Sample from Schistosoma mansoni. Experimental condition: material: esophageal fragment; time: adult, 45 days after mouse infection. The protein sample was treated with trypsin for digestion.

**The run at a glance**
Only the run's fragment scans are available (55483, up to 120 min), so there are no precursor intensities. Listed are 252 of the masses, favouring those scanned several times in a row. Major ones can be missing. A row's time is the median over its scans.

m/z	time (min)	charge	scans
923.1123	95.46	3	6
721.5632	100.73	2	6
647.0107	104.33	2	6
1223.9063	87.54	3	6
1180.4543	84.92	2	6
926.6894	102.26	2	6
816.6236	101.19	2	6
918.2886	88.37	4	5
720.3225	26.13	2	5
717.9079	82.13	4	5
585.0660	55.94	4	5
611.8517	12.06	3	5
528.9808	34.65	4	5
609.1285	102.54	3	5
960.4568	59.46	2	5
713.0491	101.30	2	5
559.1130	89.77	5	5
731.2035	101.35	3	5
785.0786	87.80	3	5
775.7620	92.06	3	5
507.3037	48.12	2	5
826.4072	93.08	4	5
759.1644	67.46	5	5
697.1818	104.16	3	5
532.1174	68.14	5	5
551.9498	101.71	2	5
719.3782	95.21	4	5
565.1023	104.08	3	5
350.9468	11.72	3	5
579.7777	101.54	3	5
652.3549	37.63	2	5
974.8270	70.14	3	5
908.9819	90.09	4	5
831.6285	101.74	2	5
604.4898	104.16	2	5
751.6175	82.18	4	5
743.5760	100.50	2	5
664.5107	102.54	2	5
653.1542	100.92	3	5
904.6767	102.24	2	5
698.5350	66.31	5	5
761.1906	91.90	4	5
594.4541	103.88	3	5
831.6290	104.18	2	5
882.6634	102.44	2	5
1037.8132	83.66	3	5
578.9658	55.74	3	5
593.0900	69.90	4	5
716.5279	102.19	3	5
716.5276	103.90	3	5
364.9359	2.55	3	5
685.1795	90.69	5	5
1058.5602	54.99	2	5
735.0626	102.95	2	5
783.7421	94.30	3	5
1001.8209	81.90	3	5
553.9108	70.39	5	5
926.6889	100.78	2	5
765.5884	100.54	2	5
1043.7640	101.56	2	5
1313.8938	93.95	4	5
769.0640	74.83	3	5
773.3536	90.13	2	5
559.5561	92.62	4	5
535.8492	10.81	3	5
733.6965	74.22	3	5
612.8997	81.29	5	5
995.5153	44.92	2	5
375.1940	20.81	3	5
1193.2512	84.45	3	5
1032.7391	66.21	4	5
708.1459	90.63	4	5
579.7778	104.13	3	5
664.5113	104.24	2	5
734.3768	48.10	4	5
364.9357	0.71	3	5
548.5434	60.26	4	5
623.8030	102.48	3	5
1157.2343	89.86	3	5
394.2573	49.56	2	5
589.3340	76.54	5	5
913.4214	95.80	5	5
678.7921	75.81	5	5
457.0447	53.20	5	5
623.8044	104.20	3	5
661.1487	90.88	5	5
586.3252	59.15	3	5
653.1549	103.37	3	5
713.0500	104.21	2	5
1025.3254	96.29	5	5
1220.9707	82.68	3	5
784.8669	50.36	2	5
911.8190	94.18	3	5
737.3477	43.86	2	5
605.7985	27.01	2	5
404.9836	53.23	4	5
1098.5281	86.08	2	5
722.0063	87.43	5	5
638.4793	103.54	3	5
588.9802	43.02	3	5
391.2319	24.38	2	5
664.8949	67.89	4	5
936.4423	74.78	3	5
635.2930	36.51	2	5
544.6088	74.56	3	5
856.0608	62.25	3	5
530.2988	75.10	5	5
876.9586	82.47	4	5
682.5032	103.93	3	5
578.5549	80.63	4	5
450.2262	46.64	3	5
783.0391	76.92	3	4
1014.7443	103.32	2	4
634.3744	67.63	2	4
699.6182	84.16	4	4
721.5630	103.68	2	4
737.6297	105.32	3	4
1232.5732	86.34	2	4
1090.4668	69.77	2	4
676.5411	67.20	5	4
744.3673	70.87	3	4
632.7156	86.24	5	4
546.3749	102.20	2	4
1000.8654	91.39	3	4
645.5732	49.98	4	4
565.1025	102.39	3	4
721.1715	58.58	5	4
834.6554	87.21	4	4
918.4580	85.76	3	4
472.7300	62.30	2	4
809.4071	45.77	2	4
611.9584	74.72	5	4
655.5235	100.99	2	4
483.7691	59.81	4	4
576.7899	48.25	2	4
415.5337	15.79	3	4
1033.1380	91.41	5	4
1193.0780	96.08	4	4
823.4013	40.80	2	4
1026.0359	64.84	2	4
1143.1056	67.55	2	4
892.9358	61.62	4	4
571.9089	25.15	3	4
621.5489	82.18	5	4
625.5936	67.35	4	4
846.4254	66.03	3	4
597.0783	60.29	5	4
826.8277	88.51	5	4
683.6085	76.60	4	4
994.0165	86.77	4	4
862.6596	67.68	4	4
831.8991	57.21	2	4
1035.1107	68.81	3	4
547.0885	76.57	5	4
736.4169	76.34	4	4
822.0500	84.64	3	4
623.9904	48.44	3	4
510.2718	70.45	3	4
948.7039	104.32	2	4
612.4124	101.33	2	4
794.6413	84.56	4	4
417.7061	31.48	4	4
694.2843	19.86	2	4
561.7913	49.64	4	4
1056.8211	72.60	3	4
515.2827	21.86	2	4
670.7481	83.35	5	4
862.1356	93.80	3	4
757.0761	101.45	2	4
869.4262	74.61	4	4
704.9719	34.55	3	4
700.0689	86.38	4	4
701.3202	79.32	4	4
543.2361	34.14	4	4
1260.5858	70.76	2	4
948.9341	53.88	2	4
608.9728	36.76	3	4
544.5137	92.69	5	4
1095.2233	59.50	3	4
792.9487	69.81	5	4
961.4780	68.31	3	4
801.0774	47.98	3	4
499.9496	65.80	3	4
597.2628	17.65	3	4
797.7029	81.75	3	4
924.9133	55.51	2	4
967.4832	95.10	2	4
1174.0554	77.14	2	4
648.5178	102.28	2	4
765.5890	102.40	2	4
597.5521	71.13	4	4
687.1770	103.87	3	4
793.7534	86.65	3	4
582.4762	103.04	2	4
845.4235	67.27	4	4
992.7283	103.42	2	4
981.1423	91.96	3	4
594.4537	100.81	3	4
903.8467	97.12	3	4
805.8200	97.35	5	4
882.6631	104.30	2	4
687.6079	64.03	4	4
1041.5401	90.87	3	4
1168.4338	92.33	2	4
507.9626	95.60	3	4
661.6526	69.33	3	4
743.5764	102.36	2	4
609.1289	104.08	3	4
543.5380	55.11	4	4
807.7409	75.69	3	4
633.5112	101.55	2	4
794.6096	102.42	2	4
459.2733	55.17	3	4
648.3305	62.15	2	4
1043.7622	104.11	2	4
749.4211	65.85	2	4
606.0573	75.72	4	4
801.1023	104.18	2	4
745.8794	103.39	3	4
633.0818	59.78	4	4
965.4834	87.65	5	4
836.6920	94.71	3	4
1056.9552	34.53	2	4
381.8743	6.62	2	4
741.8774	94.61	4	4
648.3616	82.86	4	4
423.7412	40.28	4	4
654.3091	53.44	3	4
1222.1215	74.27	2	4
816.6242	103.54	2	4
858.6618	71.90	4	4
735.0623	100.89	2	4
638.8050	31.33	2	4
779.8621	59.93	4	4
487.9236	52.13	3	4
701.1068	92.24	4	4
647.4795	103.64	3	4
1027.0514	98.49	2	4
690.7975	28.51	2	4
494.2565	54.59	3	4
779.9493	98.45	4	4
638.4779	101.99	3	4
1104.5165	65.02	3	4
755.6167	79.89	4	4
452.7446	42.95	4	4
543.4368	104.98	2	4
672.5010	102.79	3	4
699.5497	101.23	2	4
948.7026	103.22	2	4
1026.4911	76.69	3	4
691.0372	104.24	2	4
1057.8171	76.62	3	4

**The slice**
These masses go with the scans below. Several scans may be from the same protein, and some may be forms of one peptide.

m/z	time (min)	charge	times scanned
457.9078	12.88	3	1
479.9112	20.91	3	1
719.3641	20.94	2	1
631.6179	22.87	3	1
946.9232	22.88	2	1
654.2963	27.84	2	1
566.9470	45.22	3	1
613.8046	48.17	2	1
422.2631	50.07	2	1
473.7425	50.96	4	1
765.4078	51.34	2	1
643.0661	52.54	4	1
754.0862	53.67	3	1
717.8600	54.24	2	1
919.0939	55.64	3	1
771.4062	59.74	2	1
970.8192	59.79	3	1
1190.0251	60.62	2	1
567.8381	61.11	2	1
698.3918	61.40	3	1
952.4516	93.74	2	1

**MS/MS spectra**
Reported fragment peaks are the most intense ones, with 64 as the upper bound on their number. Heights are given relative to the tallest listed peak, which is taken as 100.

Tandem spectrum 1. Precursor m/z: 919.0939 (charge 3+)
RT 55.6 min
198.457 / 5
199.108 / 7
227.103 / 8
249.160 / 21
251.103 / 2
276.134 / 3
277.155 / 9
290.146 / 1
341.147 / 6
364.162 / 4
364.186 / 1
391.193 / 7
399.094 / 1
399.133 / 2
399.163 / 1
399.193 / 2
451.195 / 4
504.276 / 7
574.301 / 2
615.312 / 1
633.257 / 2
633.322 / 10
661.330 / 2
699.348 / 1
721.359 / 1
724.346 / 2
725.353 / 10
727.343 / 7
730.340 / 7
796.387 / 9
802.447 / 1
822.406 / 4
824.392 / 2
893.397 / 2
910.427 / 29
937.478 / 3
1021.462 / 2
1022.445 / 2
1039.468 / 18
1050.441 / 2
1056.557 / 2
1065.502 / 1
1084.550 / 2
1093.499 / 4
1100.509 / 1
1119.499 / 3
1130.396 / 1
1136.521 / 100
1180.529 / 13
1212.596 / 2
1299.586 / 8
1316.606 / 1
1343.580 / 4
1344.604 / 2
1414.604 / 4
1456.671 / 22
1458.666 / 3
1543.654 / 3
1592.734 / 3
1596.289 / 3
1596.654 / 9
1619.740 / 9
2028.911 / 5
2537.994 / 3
Ranking:
- LYSPEHPIFQEDYPENYEITDR, strong
From: Neuroendocrine protein 7B2 (A0A3Q0KHK1)
Fragment annotation: y2 at 290.15; y3 at 391.19; y4 at 504.28; y5 at 633.32; y6 at 796.39; y7 at 910.43; y8 at 1039.47; y9 at 1136.52; y10 at 1299.59; y11 at 1414.60; y12 at 1543.65; y16 at 2028.91; b2 at 277.16; b3 at 364.19; b6 at 727.34; b7 at 824.39; b8 at 937.48; b9 at 1084.55; b10 at 1212.60; b12 at 1456.67; b13 at 1619.74; y5-H2O at 615.31; y7-NH3 at 893.40; y8-H2O at 1021.46; y8-NH3 at 1022.45; y9-NH3 at 1119.50; a2 at 249.16; a6 at 699.35; a9 at 1056.56; int. PE-CO at 199.11; int. PE at 227.10; int. YS at 251.10; int. FQ at 276.13; int. PEN at 341.15; int. PEH at 364.16; int. SPEH at 451.20; int. PEHPI at 574.30; int. PIFQED at 730.34

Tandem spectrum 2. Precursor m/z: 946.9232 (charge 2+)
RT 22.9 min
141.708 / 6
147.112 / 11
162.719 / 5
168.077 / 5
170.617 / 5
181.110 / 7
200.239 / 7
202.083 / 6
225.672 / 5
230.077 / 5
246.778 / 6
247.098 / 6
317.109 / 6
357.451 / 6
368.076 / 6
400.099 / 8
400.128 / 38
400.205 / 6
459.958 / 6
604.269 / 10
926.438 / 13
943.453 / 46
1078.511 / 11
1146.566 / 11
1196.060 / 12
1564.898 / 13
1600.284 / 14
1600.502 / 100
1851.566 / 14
Ranking:
- SNDNYELNPNKNNNDK, strong
From: Neuroendocrine protein 7B2 (A0A3Q0KHK1)
Fragment annotation: y1 at 147.11; y5 at 604.27; y8 at 943.45; b2 at 202.08; b3 at 317.11; y8-NH3 at 926.44

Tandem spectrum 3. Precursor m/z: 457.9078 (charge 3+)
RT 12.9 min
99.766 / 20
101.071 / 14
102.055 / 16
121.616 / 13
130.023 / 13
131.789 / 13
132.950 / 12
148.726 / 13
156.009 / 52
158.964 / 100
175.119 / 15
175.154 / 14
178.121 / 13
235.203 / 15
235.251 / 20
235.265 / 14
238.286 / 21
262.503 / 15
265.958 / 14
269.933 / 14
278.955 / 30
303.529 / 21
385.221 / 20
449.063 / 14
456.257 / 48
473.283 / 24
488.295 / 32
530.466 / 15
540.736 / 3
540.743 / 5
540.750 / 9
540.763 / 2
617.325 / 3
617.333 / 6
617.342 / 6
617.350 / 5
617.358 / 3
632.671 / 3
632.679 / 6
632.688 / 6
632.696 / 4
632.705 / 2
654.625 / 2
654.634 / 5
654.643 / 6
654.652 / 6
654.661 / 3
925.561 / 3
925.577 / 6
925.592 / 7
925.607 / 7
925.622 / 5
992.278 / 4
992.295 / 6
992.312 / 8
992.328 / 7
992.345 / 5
Ranking:
- RVEAQGNEANKR, strong
From: Tropomyosin, putative (G4M1N6)
Fragment annotation: y1 at 175.12; y4 at 488.30; y5 at 617.33; b3 at 385.22; b4 at 456.26; Imm-Q at 101.07; Imm-E at 102.06

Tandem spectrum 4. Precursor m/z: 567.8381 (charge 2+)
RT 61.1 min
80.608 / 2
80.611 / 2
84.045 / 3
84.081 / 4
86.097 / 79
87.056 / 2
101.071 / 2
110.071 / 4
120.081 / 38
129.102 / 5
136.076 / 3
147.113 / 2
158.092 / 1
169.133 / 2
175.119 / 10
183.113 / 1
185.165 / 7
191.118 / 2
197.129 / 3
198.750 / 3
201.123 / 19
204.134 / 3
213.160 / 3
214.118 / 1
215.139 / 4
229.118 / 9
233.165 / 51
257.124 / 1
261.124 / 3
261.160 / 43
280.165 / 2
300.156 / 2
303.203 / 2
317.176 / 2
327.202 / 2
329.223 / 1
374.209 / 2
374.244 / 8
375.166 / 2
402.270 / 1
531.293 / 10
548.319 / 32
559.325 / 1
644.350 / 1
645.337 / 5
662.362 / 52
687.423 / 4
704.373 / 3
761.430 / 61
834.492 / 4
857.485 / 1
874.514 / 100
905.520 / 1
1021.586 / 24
Ranking:
- IFLVNPYLR, very strong
From: Neuroendocrine protein 7B2 (A0A3Q0KHK1)
Fragment annotation: y1 at 175.12; y4 at 548.32; y5 at 662.36; y6 at 761.43; y7 at 874.51; y8 at 1021.59; b2 at 261.16; b3 at 374.24; y1-NH3 at 158.09; y4-NH3 at 531.29; y5-NH3 at 645.34; y7-NH3 at 857.49; a2 at 233.17; parent-NH3 2+ at 559.33; int. LV-CO at 185.17; int. LV at 213.16; int. VN at 214.12; int. PY at 261.12; int. LVN at 327.20; int. PYL at 374.21; int. NPY at 375.17; Imm-L/I at 86.10; Imm-N at 87.06; Imm-F at 120.08; Imm-Y at 136.08

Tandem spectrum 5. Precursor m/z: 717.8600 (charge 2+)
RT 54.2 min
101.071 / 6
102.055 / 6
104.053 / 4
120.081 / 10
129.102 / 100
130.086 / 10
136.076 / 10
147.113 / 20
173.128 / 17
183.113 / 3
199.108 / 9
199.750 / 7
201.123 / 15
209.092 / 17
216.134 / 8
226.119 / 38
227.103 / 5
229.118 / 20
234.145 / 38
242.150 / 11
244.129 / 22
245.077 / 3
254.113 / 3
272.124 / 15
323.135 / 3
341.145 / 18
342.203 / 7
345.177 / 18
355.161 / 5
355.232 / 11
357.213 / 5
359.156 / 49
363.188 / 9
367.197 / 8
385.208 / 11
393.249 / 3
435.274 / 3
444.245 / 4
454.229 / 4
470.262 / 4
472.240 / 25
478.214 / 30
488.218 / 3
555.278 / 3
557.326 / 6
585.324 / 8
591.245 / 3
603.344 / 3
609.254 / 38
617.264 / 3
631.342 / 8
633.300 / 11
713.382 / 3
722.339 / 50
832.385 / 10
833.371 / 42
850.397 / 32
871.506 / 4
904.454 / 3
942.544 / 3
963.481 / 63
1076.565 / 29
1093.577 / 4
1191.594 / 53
Ranking:
- DKDLLQLMDESK, very strong
From: Putative syntenin (G4VM57)
Fragment annotation: y1 at 147.11; y2 at 234.15; y3 at 363.19; y4 at 478.21; y5 at 609.25; y6 at 722.34; y7 at 850.40; y8 at 963.48; y9 at 1076.57; y10 at 1191.59; b2 at 244.13; b3 at 359.16; b4 at 472.24; b5 at 585.32; b6 at 713.38; y1-H2O at 129.10; y1-NH3 at 130.09; y3-H2O at 345.18; y5-H2O at 591.25; y7-H2O at 832.39; y7-NH3 at 833.37; b2-H2O at 226.12; b2-NH3 at 227.10; b3-H2O at 341.15; b4-H2O at 454.23; a2 at 216.13; a4 at 444.25; a5 at 557.33; int. DL-CO at 201.12; int. DL at 229.12; int. LQ at 242.15; int. DE at 245.08; int. DLL at 342.20; int. LLQ at 355.23; int. KDL at 357.21; int. DLLQ at 470.26; int. QLMD at 488.22; Imm-Q at 101.07; Imm-E at 102.06; Imm-M at 104.05

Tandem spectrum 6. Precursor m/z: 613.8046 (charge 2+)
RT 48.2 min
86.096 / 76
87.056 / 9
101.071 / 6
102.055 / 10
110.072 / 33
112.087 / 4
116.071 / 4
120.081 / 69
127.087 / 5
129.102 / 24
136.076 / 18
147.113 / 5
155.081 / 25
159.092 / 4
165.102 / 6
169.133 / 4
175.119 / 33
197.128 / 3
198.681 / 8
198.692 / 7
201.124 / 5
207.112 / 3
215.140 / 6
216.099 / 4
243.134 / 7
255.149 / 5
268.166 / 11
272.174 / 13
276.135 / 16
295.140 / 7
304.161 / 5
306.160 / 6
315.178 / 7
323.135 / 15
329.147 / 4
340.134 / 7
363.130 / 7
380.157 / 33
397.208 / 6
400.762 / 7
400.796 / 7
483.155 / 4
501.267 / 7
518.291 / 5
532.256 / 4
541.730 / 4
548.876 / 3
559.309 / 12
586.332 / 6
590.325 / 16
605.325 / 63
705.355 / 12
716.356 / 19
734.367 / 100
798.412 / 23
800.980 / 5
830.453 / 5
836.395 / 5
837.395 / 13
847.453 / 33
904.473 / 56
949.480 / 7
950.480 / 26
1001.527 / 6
Ranking:
- [Gln->pyro-Glu]-QNPGLESTLER, very strong
From: Neuroendocrine protein 7B2 (A0A3Q0KHK1)
Fragment annotation: y1 at 175.12; y2 at 304.16; y4 at 518.29; y5 at 605.33; y6 at 734.37; y7 at 847.45; y8 at 904.47; y9 at 1001.53; y9 2+ at 501.27; b3 at 323.14; b4 at 380.16; y6-H2O at 716.36; b4-NH3 at 363.13; a3 at 295.14; int. PG-CO at 127.09; int. PG at 155.08; int. TL-H2O at 197.13; int. TL at 215.14; int. LE at 243.13; int. PGL at 268.17; int. PGLE at 397.21; Imm-L/I at 86.10; Imm-N at 87.06; Imm-Q at 101.07; Imm-E at 102.06; Imm-R-NH3 at 112.09

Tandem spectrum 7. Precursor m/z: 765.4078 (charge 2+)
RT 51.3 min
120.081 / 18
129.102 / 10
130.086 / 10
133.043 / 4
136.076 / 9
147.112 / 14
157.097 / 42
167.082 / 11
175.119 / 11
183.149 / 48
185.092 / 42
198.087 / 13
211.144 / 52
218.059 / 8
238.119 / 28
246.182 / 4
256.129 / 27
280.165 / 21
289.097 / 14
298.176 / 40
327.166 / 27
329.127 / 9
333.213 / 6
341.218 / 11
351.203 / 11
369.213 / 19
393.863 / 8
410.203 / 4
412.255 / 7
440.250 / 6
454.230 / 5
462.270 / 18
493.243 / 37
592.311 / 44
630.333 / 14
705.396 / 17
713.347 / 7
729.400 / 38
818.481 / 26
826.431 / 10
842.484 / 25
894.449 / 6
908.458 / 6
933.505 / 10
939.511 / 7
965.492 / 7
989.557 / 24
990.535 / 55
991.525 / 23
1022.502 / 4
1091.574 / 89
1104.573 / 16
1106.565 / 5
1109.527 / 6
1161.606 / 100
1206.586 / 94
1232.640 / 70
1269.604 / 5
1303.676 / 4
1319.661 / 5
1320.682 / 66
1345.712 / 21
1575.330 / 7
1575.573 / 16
Ranking:
- SPLAGDFIVQQAQR, very strong
From: Actin-like protein 6, acl6 (G4LXV8)
Fragment annotation: y1 at 175.12; y5 at 630.33; y6 at 729.40; y7 at 842.48; y8 at 989.56; y9 at 1104.57; y10 at 1161.61; y11 at 1232.64; y12 at 1345.71; b2 at 185.09; b3 at 298.18; b4 at 369.21; b2-H2O at 167.08; b3-H2O at 280.17; b4-H2O at 351.20; a2 at 157.10; a4 at 341.22; int. PLAGD at 454.23; Imm-F at 120.08

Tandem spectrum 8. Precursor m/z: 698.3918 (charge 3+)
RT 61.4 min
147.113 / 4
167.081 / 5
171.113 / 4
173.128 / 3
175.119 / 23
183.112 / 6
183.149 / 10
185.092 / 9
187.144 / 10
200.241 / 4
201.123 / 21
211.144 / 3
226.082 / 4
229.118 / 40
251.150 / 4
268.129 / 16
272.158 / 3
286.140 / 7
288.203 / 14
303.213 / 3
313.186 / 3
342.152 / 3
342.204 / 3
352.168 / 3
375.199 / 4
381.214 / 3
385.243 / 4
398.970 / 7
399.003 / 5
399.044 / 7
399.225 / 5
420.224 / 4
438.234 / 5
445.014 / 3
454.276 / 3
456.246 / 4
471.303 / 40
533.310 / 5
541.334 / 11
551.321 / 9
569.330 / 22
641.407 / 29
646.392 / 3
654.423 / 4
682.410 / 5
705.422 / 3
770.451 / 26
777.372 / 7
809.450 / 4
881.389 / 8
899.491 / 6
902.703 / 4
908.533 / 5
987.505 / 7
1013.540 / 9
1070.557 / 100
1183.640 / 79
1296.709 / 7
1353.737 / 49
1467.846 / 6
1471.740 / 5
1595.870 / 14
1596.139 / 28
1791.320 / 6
Ranking:
- IDIPSTLGIIGNEEGLPAKR, very strong
From: Actin-like protein 6, acl6 (G4LXV8)
Fragment annotation: y1 at 175.12; y2 at 303.21; y4 at 471.30; y6 at 641.41; y7 at 770.45; y8 at 899.49; y9 at 1013.54; y10 at 1070.56; y11 at 1183.64; y13 at 1353.74; b2 at 229.12; b3 at 342.20; y4-NH3 at 454.28; a2 at 201.12; int. PS-H2O at 167.08; int. LG at 171.11; int. IP-CO at 183.15; int. PS at 185.09; int. IP at 211.14; int. PST-H2O at 268.13; int. TLG at 272.16; int. PST at 286.14; int. TLGI at 385.24; int. IPST at 399.23; int. PSTLG at 456.25; int. PSTLGI at 569.33

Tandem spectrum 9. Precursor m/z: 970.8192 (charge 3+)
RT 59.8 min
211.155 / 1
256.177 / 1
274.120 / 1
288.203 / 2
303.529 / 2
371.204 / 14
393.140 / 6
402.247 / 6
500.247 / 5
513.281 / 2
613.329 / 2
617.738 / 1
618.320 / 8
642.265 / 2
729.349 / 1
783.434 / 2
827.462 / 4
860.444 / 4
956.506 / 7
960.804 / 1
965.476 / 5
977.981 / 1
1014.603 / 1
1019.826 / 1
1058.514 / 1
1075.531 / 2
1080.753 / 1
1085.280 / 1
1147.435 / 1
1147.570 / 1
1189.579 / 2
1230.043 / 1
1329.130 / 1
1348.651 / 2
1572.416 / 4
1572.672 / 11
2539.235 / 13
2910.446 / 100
Ranking:
- VRDEIRMTVAAYQTLYESSVAFGM[Oxidation]R picked at isotope +1, very weak
- VRDEIRM[Oxidation]TVAAYQTLYESSVAFGMR picked at isotope +1, very weak
From: 33 kDa inner dynein arm light chain, axonemal (A0A5K4F197), if the peptide is right
Fragment annotation for the leading candidate: y22 at 2539.24; b2 at 256.18; b3 at 371.20; b4 at 500.25; b5 at 613.33

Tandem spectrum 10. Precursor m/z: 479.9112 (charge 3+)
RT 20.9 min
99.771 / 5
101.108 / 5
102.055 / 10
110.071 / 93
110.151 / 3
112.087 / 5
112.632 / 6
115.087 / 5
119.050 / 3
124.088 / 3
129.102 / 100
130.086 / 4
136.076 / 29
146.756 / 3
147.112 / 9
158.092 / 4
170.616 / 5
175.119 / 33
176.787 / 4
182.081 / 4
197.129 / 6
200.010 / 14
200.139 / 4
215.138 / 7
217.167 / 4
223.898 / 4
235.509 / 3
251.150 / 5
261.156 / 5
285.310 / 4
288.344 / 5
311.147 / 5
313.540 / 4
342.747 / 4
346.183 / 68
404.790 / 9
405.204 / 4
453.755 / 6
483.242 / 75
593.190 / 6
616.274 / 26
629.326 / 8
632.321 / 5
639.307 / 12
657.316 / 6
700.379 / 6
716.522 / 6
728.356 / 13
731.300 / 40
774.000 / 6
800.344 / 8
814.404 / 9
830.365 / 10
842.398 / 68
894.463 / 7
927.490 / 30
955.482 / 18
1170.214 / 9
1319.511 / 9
Ranking:
- ELREEANLHGNR, very strong
From: Tropomyosin, putative (G4M1N6)
Fragment annotation: y1 at 175.12; y3 at 346.18; y4 at 483.24; b5 at 657.32; b6 at 728.36; b7 at 842.40; b8 at 955.48; y1-NH3 at 158.09; b5-H2O at 639.31; a1 at 102.06; a2 at 215.14; a5 at 629.33; a7 at 814.40; a8 at 927.49; int. LH at 251.15; Imm-H at 110.07; Imm-R-NH3 at 112.09

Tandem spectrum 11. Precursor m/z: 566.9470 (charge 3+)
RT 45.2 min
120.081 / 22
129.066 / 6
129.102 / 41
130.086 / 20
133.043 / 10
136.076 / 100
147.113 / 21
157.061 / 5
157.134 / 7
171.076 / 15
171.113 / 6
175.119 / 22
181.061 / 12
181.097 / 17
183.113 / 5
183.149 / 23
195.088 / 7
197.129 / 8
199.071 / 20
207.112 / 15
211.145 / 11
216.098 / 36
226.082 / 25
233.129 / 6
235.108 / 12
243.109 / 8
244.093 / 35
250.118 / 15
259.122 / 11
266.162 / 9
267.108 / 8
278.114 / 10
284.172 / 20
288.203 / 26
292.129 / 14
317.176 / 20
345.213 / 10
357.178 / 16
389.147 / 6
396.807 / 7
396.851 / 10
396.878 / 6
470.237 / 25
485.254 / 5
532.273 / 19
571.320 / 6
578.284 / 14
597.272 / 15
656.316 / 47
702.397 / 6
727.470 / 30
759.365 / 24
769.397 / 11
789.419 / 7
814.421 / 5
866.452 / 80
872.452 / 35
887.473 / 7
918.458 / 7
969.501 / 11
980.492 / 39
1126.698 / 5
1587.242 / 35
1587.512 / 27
Ranking:
- NEIAYQNPLWGEHK, very strong
From: Neuroendocrine protein 7B2 (A0A3Q0KHK1)
Fragment annotation: y1 at 147.11; y2 at 284.17; y3 2+ at 207.11; y4 at 470.24; y5 at 656.32; y6 at 769.40; y7 at 866.45; y8 at 980.49; b2 at 244.09; b3 at 357.18; y1-H2O at 129.10; y1-NH3 at 130.09; y2-H2O at 266.16; b2-H2O at 226.08; a2 at 216.10; int. PL-CO at 183.15; int. PL at 211.15; int. AY at 235.11; int. QN at 243.11; int. EH at 267.11; int. YQ at 292.13; Imm-Y at 136.08

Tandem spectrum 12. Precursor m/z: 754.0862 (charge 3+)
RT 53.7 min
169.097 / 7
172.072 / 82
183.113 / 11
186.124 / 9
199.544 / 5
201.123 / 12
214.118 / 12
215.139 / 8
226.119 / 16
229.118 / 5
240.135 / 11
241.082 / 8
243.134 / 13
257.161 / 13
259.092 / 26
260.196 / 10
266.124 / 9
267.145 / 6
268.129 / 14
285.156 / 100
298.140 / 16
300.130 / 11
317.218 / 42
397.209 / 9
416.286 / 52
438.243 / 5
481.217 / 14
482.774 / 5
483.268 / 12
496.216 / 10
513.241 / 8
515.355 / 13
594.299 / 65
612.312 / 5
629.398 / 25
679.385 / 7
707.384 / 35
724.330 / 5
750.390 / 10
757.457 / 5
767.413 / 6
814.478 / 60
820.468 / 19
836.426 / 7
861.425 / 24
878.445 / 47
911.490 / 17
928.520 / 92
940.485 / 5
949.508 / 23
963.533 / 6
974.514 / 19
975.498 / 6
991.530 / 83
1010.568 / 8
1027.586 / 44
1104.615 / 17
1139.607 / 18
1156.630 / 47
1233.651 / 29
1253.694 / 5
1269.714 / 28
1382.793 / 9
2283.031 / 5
Ranking:
- NGILTNHQIIEVNGQNVVGLK, very strong
From: Putative syntenin (G4VM57)
Fragment annotation: y2 at 260.20; y3 at 317.22; y4 at 416.29; y5 at 515.36; y6 at 629.40; y7 at 757.46; y8 at 814.48; y9 at 928.52; y10 at 1027.59; y11 at 1156.63; y12 at 1269.71; y13 at 1382.79; b2 at 172.07; b3 at 285.16; b7 at 750.39; b8 at 878.45; b9 at 991.53; b10 at 1104.62; b11 at 1233.65; y9-NH3 at 911.49; y10-NH3 at 1010.57; y11-NH3 at 1139.61; b3-H2O at 267.15; b3-NH3 at 268.13; b8-NH3 at 861.43; a3 at 257.16; a9 at 963.53; int. VN-CO at 186.12; int. EV-CO at 201.12; int. VN at 214.12; int. LT at 215.14; int. EV at 229.12; int. IE at 243.13; int. HQ at 266.12; int. NGQ at 300.13; int. TNHQ at 481.22

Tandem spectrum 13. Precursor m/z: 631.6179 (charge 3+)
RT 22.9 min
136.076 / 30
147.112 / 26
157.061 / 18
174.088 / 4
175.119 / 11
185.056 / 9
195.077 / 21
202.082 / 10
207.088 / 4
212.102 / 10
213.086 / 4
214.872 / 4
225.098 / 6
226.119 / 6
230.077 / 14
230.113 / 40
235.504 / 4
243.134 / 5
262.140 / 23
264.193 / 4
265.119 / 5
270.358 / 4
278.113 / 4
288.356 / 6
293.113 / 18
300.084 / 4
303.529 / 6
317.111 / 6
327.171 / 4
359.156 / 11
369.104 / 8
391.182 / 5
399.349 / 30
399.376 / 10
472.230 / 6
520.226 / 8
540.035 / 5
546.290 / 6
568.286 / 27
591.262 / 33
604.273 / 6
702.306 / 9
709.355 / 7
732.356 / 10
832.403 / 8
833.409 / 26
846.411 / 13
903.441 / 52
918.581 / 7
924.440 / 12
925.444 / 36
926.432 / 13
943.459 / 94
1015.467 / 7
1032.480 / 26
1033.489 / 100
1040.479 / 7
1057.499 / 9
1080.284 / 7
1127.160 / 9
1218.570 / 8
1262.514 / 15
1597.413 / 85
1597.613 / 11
The same neutral mass as scan 2, in a different charge state and at about the same time. The peaks in common include that scan's b2, b3, y1, y5 and y8.
Ranking:
- SNDNYELNPNKNNNDK, very strong
From: Neuroendocrine protein 7B2 (A0A3Q0KHK1)
Fragment annotation: y1 at 147.11; y2 at 262.14; y5 at 604.27; y6 at 732.36; y7 at 846.41; y8 at 943.46; y8 2+ at 472.23; y9 at 1057.50; b2 at 202.08; b3 at 317.11; b12 2+ at 702.31; y3-NH3 at 359.16; y8-H2O at 925.44; y8-NH3 at 926.43; y9-NH3 at 1040.48; b2-NH3 at 185.06; b3-NH3 at 300.08; a2 at 174.09; int. PNKNN at 568.29; Imm-Y at 136.08

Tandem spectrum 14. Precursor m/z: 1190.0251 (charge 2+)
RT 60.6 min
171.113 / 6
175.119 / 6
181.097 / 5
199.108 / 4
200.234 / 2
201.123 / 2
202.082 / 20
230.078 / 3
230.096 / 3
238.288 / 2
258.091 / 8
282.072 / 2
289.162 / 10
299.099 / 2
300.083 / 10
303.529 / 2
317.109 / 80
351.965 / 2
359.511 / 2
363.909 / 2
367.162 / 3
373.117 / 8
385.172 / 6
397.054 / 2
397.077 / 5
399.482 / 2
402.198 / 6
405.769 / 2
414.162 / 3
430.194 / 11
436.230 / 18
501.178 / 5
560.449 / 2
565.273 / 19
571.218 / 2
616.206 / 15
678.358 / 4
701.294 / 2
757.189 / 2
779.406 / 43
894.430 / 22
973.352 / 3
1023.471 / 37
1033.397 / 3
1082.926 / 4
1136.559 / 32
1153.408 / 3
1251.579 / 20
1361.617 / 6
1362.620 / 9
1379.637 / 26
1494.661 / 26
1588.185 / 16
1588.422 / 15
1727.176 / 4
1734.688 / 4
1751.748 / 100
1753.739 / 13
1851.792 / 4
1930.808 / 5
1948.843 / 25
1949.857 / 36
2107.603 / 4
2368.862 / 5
Ranking:
- SNDLPTPC[Carbamidomethyl]DQDIEDTIEFNR, very strong
From: Neuroendocrine protein 7B2 (A0A3Q0KHK1)
Fragment annotation: y1 at 175.12; y2 at 289.16; y3 at 436.23; y4 at 565.27; y5 at 678.36; y6 at 779.41; y7 at 894.43; y8 at 1023.47; y9 at 1136.56; y10 at 1251.58; y11 at 1379.64; y12 at 1494.66; y14 at 1751.75; y16 at 1949.86; b2 at 202.08; b3 at 317.11; b4 at 430.19; y11-NH3 at 1362.62; b3-H2O at 299.10; b3-NH3 at 300.08; a4 at 402.20; int. PT-CO at 171.11; int. PT-H2O at 181.10; int. PT at 199.11; int. ND at 230.08; int. PC[Carbamidomethyl]-CO at 230.10; int. PC[Carbamidomethyl] at 258.09; int. PC[Carbamidomethyl]D at 373.12; int. PC[Carbamidomethyl]DQ at 501.18; int. PTPC[Carbamidomethyl]D at 571.22; int. PC[Carbamidomethyl]DQD at 616.21

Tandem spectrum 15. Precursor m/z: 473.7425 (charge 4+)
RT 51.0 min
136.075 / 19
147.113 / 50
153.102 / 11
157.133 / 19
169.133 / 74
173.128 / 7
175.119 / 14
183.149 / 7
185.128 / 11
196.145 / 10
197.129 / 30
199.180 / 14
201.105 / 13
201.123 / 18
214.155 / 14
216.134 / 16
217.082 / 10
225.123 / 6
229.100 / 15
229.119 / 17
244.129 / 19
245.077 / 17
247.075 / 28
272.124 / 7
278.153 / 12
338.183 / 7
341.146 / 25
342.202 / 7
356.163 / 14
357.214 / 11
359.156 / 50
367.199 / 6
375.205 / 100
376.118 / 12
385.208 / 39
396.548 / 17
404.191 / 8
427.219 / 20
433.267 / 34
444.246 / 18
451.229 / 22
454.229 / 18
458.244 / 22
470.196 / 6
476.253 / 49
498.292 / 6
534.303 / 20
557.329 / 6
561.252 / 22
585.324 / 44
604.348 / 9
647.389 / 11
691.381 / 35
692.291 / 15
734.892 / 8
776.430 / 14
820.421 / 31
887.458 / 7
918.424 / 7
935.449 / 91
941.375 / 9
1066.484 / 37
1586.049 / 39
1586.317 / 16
Against scan 5, this peptide measures about 457.24 Da heavier. Recurring here: that scan's b2, b3, b5 and y1. Shifted by that mass: that scan's y2 to 691.38 (y6 here), y3 to 820.42 (y7 here), y4 to 935.45 (y8 here), y5 to 1066.48 (y9 here).
Ranking:
- DKDLLQLMDESKTPMK, very strong
From: Putative syntenin (G4VM57)
Fragment annotation: y1 at 147.11; y2 at 278.15; y3 at 375.21; y4 at 476.25; y5 at 604.35; y6 at 691.38; y7 at 820.42; y8 at 935.45; y9 at 1066.48; b2 at 244.13; b3 at 359.16; b5 at 585.32; y4-H2O at 458.24; y8-NH3 at 918.42; b3-H2O at 341.15; b4-H2O at 454.23; a2 at 216.13; a5 at 557.33; int. PM-CO at 201.11; int. DL-CO at 201.12; int. ES at 217.08; int. PM at 229.10; int. DL at 229.12; int. DE at 245.08; int. MD at 247.08; int. DLL at 342.20; int. KDL at 357.21; int. MDE at 376.12

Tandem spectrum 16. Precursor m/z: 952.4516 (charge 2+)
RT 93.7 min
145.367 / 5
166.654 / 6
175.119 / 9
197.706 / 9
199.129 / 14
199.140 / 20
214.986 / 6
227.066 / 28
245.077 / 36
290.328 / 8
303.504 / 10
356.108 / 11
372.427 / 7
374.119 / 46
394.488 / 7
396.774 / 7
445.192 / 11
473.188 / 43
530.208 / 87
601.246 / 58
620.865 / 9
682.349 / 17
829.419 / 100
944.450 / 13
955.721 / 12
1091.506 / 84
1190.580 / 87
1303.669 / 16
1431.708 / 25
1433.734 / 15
Ranking:
- [Acetyl]-SDEVGALVFDFGSYSLR, strong
From: Actin-like protein 6, acl6 (G4LXV8)
Fragment annotation: y1 at 175.12; y6 at 682.35; y7 at 829.42; y8 at 944.45; y9 at 1091.51; y10 at 1190.58; y11 at 1303.67; y13 at 1431.71; b2 at 245.08; b3 at 374.12; b4 at 473.19; b5 at 530.21; b6 at 601.25; b2-H2O at 227.07; b3-H2O at 356.11; a4 at 445.19

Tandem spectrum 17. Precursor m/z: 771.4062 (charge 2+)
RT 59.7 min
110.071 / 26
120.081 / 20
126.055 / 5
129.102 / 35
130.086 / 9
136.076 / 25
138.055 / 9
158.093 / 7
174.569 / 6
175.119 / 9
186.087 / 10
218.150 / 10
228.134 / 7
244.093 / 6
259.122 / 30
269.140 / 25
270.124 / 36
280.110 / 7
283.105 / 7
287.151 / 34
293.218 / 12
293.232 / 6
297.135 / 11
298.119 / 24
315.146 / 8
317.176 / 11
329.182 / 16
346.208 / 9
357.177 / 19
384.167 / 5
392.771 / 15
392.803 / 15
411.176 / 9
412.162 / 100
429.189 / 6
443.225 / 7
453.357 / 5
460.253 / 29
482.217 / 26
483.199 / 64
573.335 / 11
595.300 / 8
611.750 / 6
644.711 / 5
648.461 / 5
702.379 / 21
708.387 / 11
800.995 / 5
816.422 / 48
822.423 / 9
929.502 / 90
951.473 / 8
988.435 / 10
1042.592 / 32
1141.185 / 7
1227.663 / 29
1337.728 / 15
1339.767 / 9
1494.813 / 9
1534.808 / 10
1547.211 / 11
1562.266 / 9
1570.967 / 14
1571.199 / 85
Ranking:
- QWNALLNEINQAK, very strong
From: Neuroendocrine protein 7B2 (A0A3Q0KHK1)
Fragment annotation: y2 at 218.15; y3 at 346.21; y4 at 460.25; y5 at 573.34; y6 at 702.38; y7 at 816.42; y8 at 929.50; y9 at 1042.59; y11 at 1227.66; b2 at 315.15; b3 at 429.19; y1-H2O at 129.10; y1-NH3 at 130.09; y3-NH3 at 329.18; y4-NH3 at 443.23; b2-H2O at 297.14; b2-NH3 at 298.12; b3-H2O at 411.18; b3-NH3 at 412.16; b4-H2O at 482.22; b4-NH3 at 483.20; b5-H2O at 595.30; b6-H2O at 708.39; b7-H2O at 822.42; b8-H2O at 951.47; a2 at 287.15; int. NA-CO at 158.09; int. NA at 186.09; int. LN at 228.13; int. NE at 244.09; int. LNE at 357.18

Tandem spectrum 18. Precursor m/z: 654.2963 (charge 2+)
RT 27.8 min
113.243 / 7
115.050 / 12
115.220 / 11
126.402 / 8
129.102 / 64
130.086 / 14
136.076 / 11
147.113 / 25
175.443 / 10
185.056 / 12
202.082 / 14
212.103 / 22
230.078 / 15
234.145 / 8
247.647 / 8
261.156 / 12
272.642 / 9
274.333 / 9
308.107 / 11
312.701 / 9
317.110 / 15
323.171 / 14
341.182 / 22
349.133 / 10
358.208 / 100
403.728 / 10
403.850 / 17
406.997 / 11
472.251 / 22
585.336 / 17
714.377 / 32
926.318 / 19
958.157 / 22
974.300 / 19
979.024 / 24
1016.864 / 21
Compared with scan 2, the neutral mass is about 585.25 Da lighter. Shared peaks include that scan's b2, b3 and y1. Moved by the same mass: that scan's y8 to 358.21 (y3 here).
Ranking:
- SNDNYELNPNK, very strong
From: Neuroendocrine protein 7B2 (A0A3Q0KHK1)
Fragment annotation: y1 at 147.11; y2 at 261.16; y3 at 358.21; y4 at 472.25; y5 at 585.34; y6 at 714.38; b2 at 202.08; b3 at 317.11; y1-H2O at 129.10; y1-NH3 at 130.09; y3-NH3 at 341.18; b2-NH3 at 185.06; int. NP at 212.10; int. ND at 230.08; Imm-Y at 136.08

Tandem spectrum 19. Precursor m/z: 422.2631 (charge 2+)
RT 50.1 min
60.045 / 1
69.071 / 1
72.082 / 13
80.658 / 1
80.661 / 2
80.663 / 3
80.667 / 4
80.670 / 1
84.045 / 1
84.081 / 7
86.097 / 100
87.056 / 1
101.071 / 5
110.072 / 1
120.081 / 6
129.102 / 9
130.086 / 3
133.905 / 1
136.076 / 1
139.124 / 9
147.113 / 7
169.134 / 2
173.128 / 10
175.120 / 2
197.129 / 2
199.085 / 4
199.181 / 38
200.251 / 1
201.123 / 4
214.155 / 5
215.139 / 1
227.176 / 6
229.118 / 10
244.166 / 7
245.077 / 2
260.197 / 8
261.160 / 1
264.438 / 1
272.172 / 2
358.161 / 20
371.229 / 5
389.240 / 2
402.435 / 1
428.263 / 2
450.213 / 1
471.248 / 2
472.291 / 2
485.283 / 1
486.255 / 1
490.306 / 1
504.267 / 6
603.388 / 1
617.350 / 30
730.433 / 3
Ranking:
- LILDELK, strong
From: Actin-like protein 6, acl6 (G4LXV8)
Fragment annotation: y1 at 147.11; y2 at 260.20; y3 at 389.24; y4 at 504.27; y5 at 617.35; y6 at 730.43; b2 at 227.18; y1-H2O at 129.10; y1-NH3 at 130.09; y3-H2O at 371.23; y4-H2O at 486.26; a2 at 199.18; int. LD-CO at 201.12; int. LD at 229.12; int. DE at 245.08; int. LDE at 358.16; int. ILDE at 471.25; Imm-E-H2O at 84.05; Imm-K-NH3 at 84.08; Imm-L/I at 86.10

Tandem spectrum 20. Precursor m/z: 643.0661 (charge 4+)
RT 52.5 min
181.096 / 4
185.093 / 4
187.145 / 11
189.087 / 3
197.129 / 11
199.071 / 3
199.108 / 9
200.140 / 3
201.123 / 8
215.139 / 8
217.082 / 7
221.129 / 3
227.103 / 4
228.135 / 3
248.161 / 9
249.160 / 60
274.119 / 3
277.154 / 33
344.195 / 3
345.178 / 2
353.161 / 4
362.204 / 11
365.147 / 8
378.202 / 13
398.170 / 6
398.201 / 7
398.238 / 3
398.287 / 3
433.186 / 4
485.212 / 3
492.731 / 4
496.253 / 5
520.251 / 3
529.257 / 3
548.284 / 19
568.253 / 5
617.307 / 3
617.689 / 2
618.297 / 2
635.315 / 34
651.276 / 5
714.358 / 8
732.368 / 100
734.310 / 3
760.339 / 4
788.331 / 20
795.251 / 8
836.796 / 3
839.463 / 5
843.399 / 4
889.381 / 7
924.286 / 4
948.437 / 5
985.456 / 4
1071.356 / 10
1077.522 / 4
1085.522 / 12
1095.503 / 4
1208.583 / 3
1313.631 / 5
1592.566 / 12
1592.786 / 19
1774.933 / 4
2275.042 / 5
Ranking:
- YLTPEEASHHPVLFSEPSWNTK, strong
From: Actin-like protein 6, acl6 (G4LXV8)
Fragment annotation: y2 at 248.16; y3 at 362.20; y4 at 548.28; y5 at 635.32; y6 at 732.37; y8 at 948.44; y9 at 1095.50; y10 at 1208.58; b2 at 277.15; b3 at 378.20; y3-H2O at 344.20; y3-NH3 at 345.18; y5-H2O at 617.31; y5-NH3 at 618.30; y6-H2O at 714.36; y7-H2O at 843.40; a2 at 249.16; int. TP-H2O at 181.10; int. PS at 185.09; int. LT-CO at 187.15; int. SE-CO at 189.09; int. PV at 197.13; int. SE-H2O at 199.07; int. TP at 199.11; int. LT at 215.14; int. SE at 217.08; int. PE at 227.10; int. SW at 274.12; int. PSWN at 485.21; int. PEEASH at 651.28

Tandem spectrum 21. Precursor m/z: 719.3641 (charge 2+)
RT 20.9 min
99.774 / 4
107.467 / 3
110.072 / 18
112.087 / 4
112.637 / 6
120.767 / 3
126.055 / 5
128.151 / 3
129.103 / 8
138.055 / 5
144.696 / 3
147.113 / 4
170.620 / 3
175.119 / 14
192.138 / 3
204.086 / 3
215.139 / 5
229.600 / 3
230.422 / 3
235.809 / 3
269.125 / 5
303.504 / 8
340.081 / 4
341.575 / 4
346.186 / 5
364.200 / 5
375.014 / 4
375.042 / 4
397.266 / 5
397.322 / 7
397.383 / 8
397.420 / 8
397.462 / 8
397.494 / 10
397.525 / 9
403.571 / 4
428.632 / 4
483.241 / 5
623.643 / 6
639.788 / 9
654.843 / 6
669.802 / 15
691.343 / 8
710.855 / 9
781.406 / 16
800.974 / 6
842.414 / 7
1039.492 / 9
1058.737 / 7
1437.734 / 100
The same neutral mass as scan 10, at another charge and at about the same time. Recurring here: that scan's y1, y3 and y4.
Ranking:
- ELREEANLHGNR, very strong
From: Tropomyosin, putative (G4M1N6)
Fragment annotation: y1 at 175.12; y3 at 346.19; y4 at 483.24; y7 at 781.41; y9 at 1039.49; y11 2+ at 654.84; a2 at 215.14; parent-NH3 2+ at 710.86; Imm-H at 110.07; Imm-R-NH3 at 112.09

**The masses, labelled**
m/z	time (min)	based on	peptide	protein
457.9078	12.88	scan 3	RVEAQGNEANKR	Tropomyosin, putative (G4M1N6)
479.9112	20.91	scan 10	ELREEANLHGNR	Tropomyosin, putative (G4M1N6)
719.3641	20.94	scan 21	ELREEANLHGNR	Tropomyosin, putative (G4M1N6)
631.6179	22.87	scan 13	SNDNYELNPNKNNNDK	Neuroendocrine protein 7B2 (A0A3Q0KHK1)
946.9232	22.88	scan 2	SNDNYELNPNKNNNDK	Neuroendocrine protein 7B2 (A0A3Q0KHK1)
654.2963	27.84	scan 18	SNDNYELNPNK	Neuroendocrine protein 7B2 (A0A3Q0KHK1)
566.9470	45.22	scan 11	NEIAYQNPLWGEHK	Neuroendocrine protein 7B2 (A0A3Q0KHK1)
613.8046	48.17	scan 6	[Gln->pyro-Glu]-QNPGLESTLER	Neuroendocrine protein 7B2 (A0A3Q0KHK1)
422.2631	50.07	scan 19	LILDELK	Actin-like protein 6, acl6 (G4LXV8)
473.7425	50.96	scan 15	DKDLLQLMDESKTPMK	Putative syntenin (G4VM57)
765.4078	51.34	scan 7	SPLAGDFIVQQAQR	Actin-like protein 6, acl6 (G4LXV8)
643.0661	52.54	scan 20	YLTPEEASHHPVLFSEPSWNTK	Actin-like protein 6, acl6 (G4LXV8)
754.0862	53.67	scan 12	NGILTNHQIIEVNGQNVVGLK	Putative syntenin (G4VM57)
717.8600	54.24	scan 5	DKDLLQLMDESK	Putative syntenin (G4VM57)
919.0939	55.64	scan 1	LYSPEHPIFQEDYPENYEITDR	Neuroendocrine protein 7B2 (A0A3Q0KHK1)
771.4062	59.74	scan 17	QWNALLNEINQAK	Neuroendocrine protein 7B2 (A0A3Q0KHK1)
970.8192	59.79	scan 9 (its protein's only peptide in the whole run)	VRDEIRMTVAAYQTLYESSVAFGM[Oxidation]R picked at isotope +1 (only a guess)	33 kDa inner dynein arm light chain, axonemal (A0A5K4F197), if the peptide is right (rests on one peptide)
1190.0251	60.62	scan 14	SNDLPTPC[Carbamidomethyl]DQDIEDTIEFNR	Neuroendocrine protein 7B2 (A0A3Q0KHK1)
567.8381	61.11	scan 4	IFLVNPYLR	Neuroendocrine protein 7B2 (A0A3Q0KHK1)
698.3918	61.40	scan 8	IDIPSTLGIIGNEEGLPAKR	Actin-like protein 6, acl6 (G4LXV8)
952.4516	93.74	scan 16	[Acetyl]-SDEVGALVFDFGSYSLR	Actin-like protein 6, acl6 (G4LXV8)

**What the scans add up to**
- Scans 1, 2, 4, 6, 11, 13, 14, 17 and 18: 8 peptides of Neuroendocrine protein 7B2 (A0A3Q0KHK1). These scans cover residues 51-96, 119-134, 146-159, 222-241 and 286-294 of its 342 residues.
- Scans 3, 10 and 21: 2 peptides of Tropomyosin, putative (G4M1N6). These scans cover residues 153-164 and 167-178 of its 245 residues.
- Scans 5, 12 and 15: 3 peptides of Putative syntenin (G4VM57). These scans cover residues 229-265 of its 297 residues.
- Scans 7, 8, 16, 19 and 20: 5 peptides of Actin-like protein 6, acl6 (G4LXV8). These scans cover residues 2-18, 29-48, 88-109 and 174-194 of its 409 residues.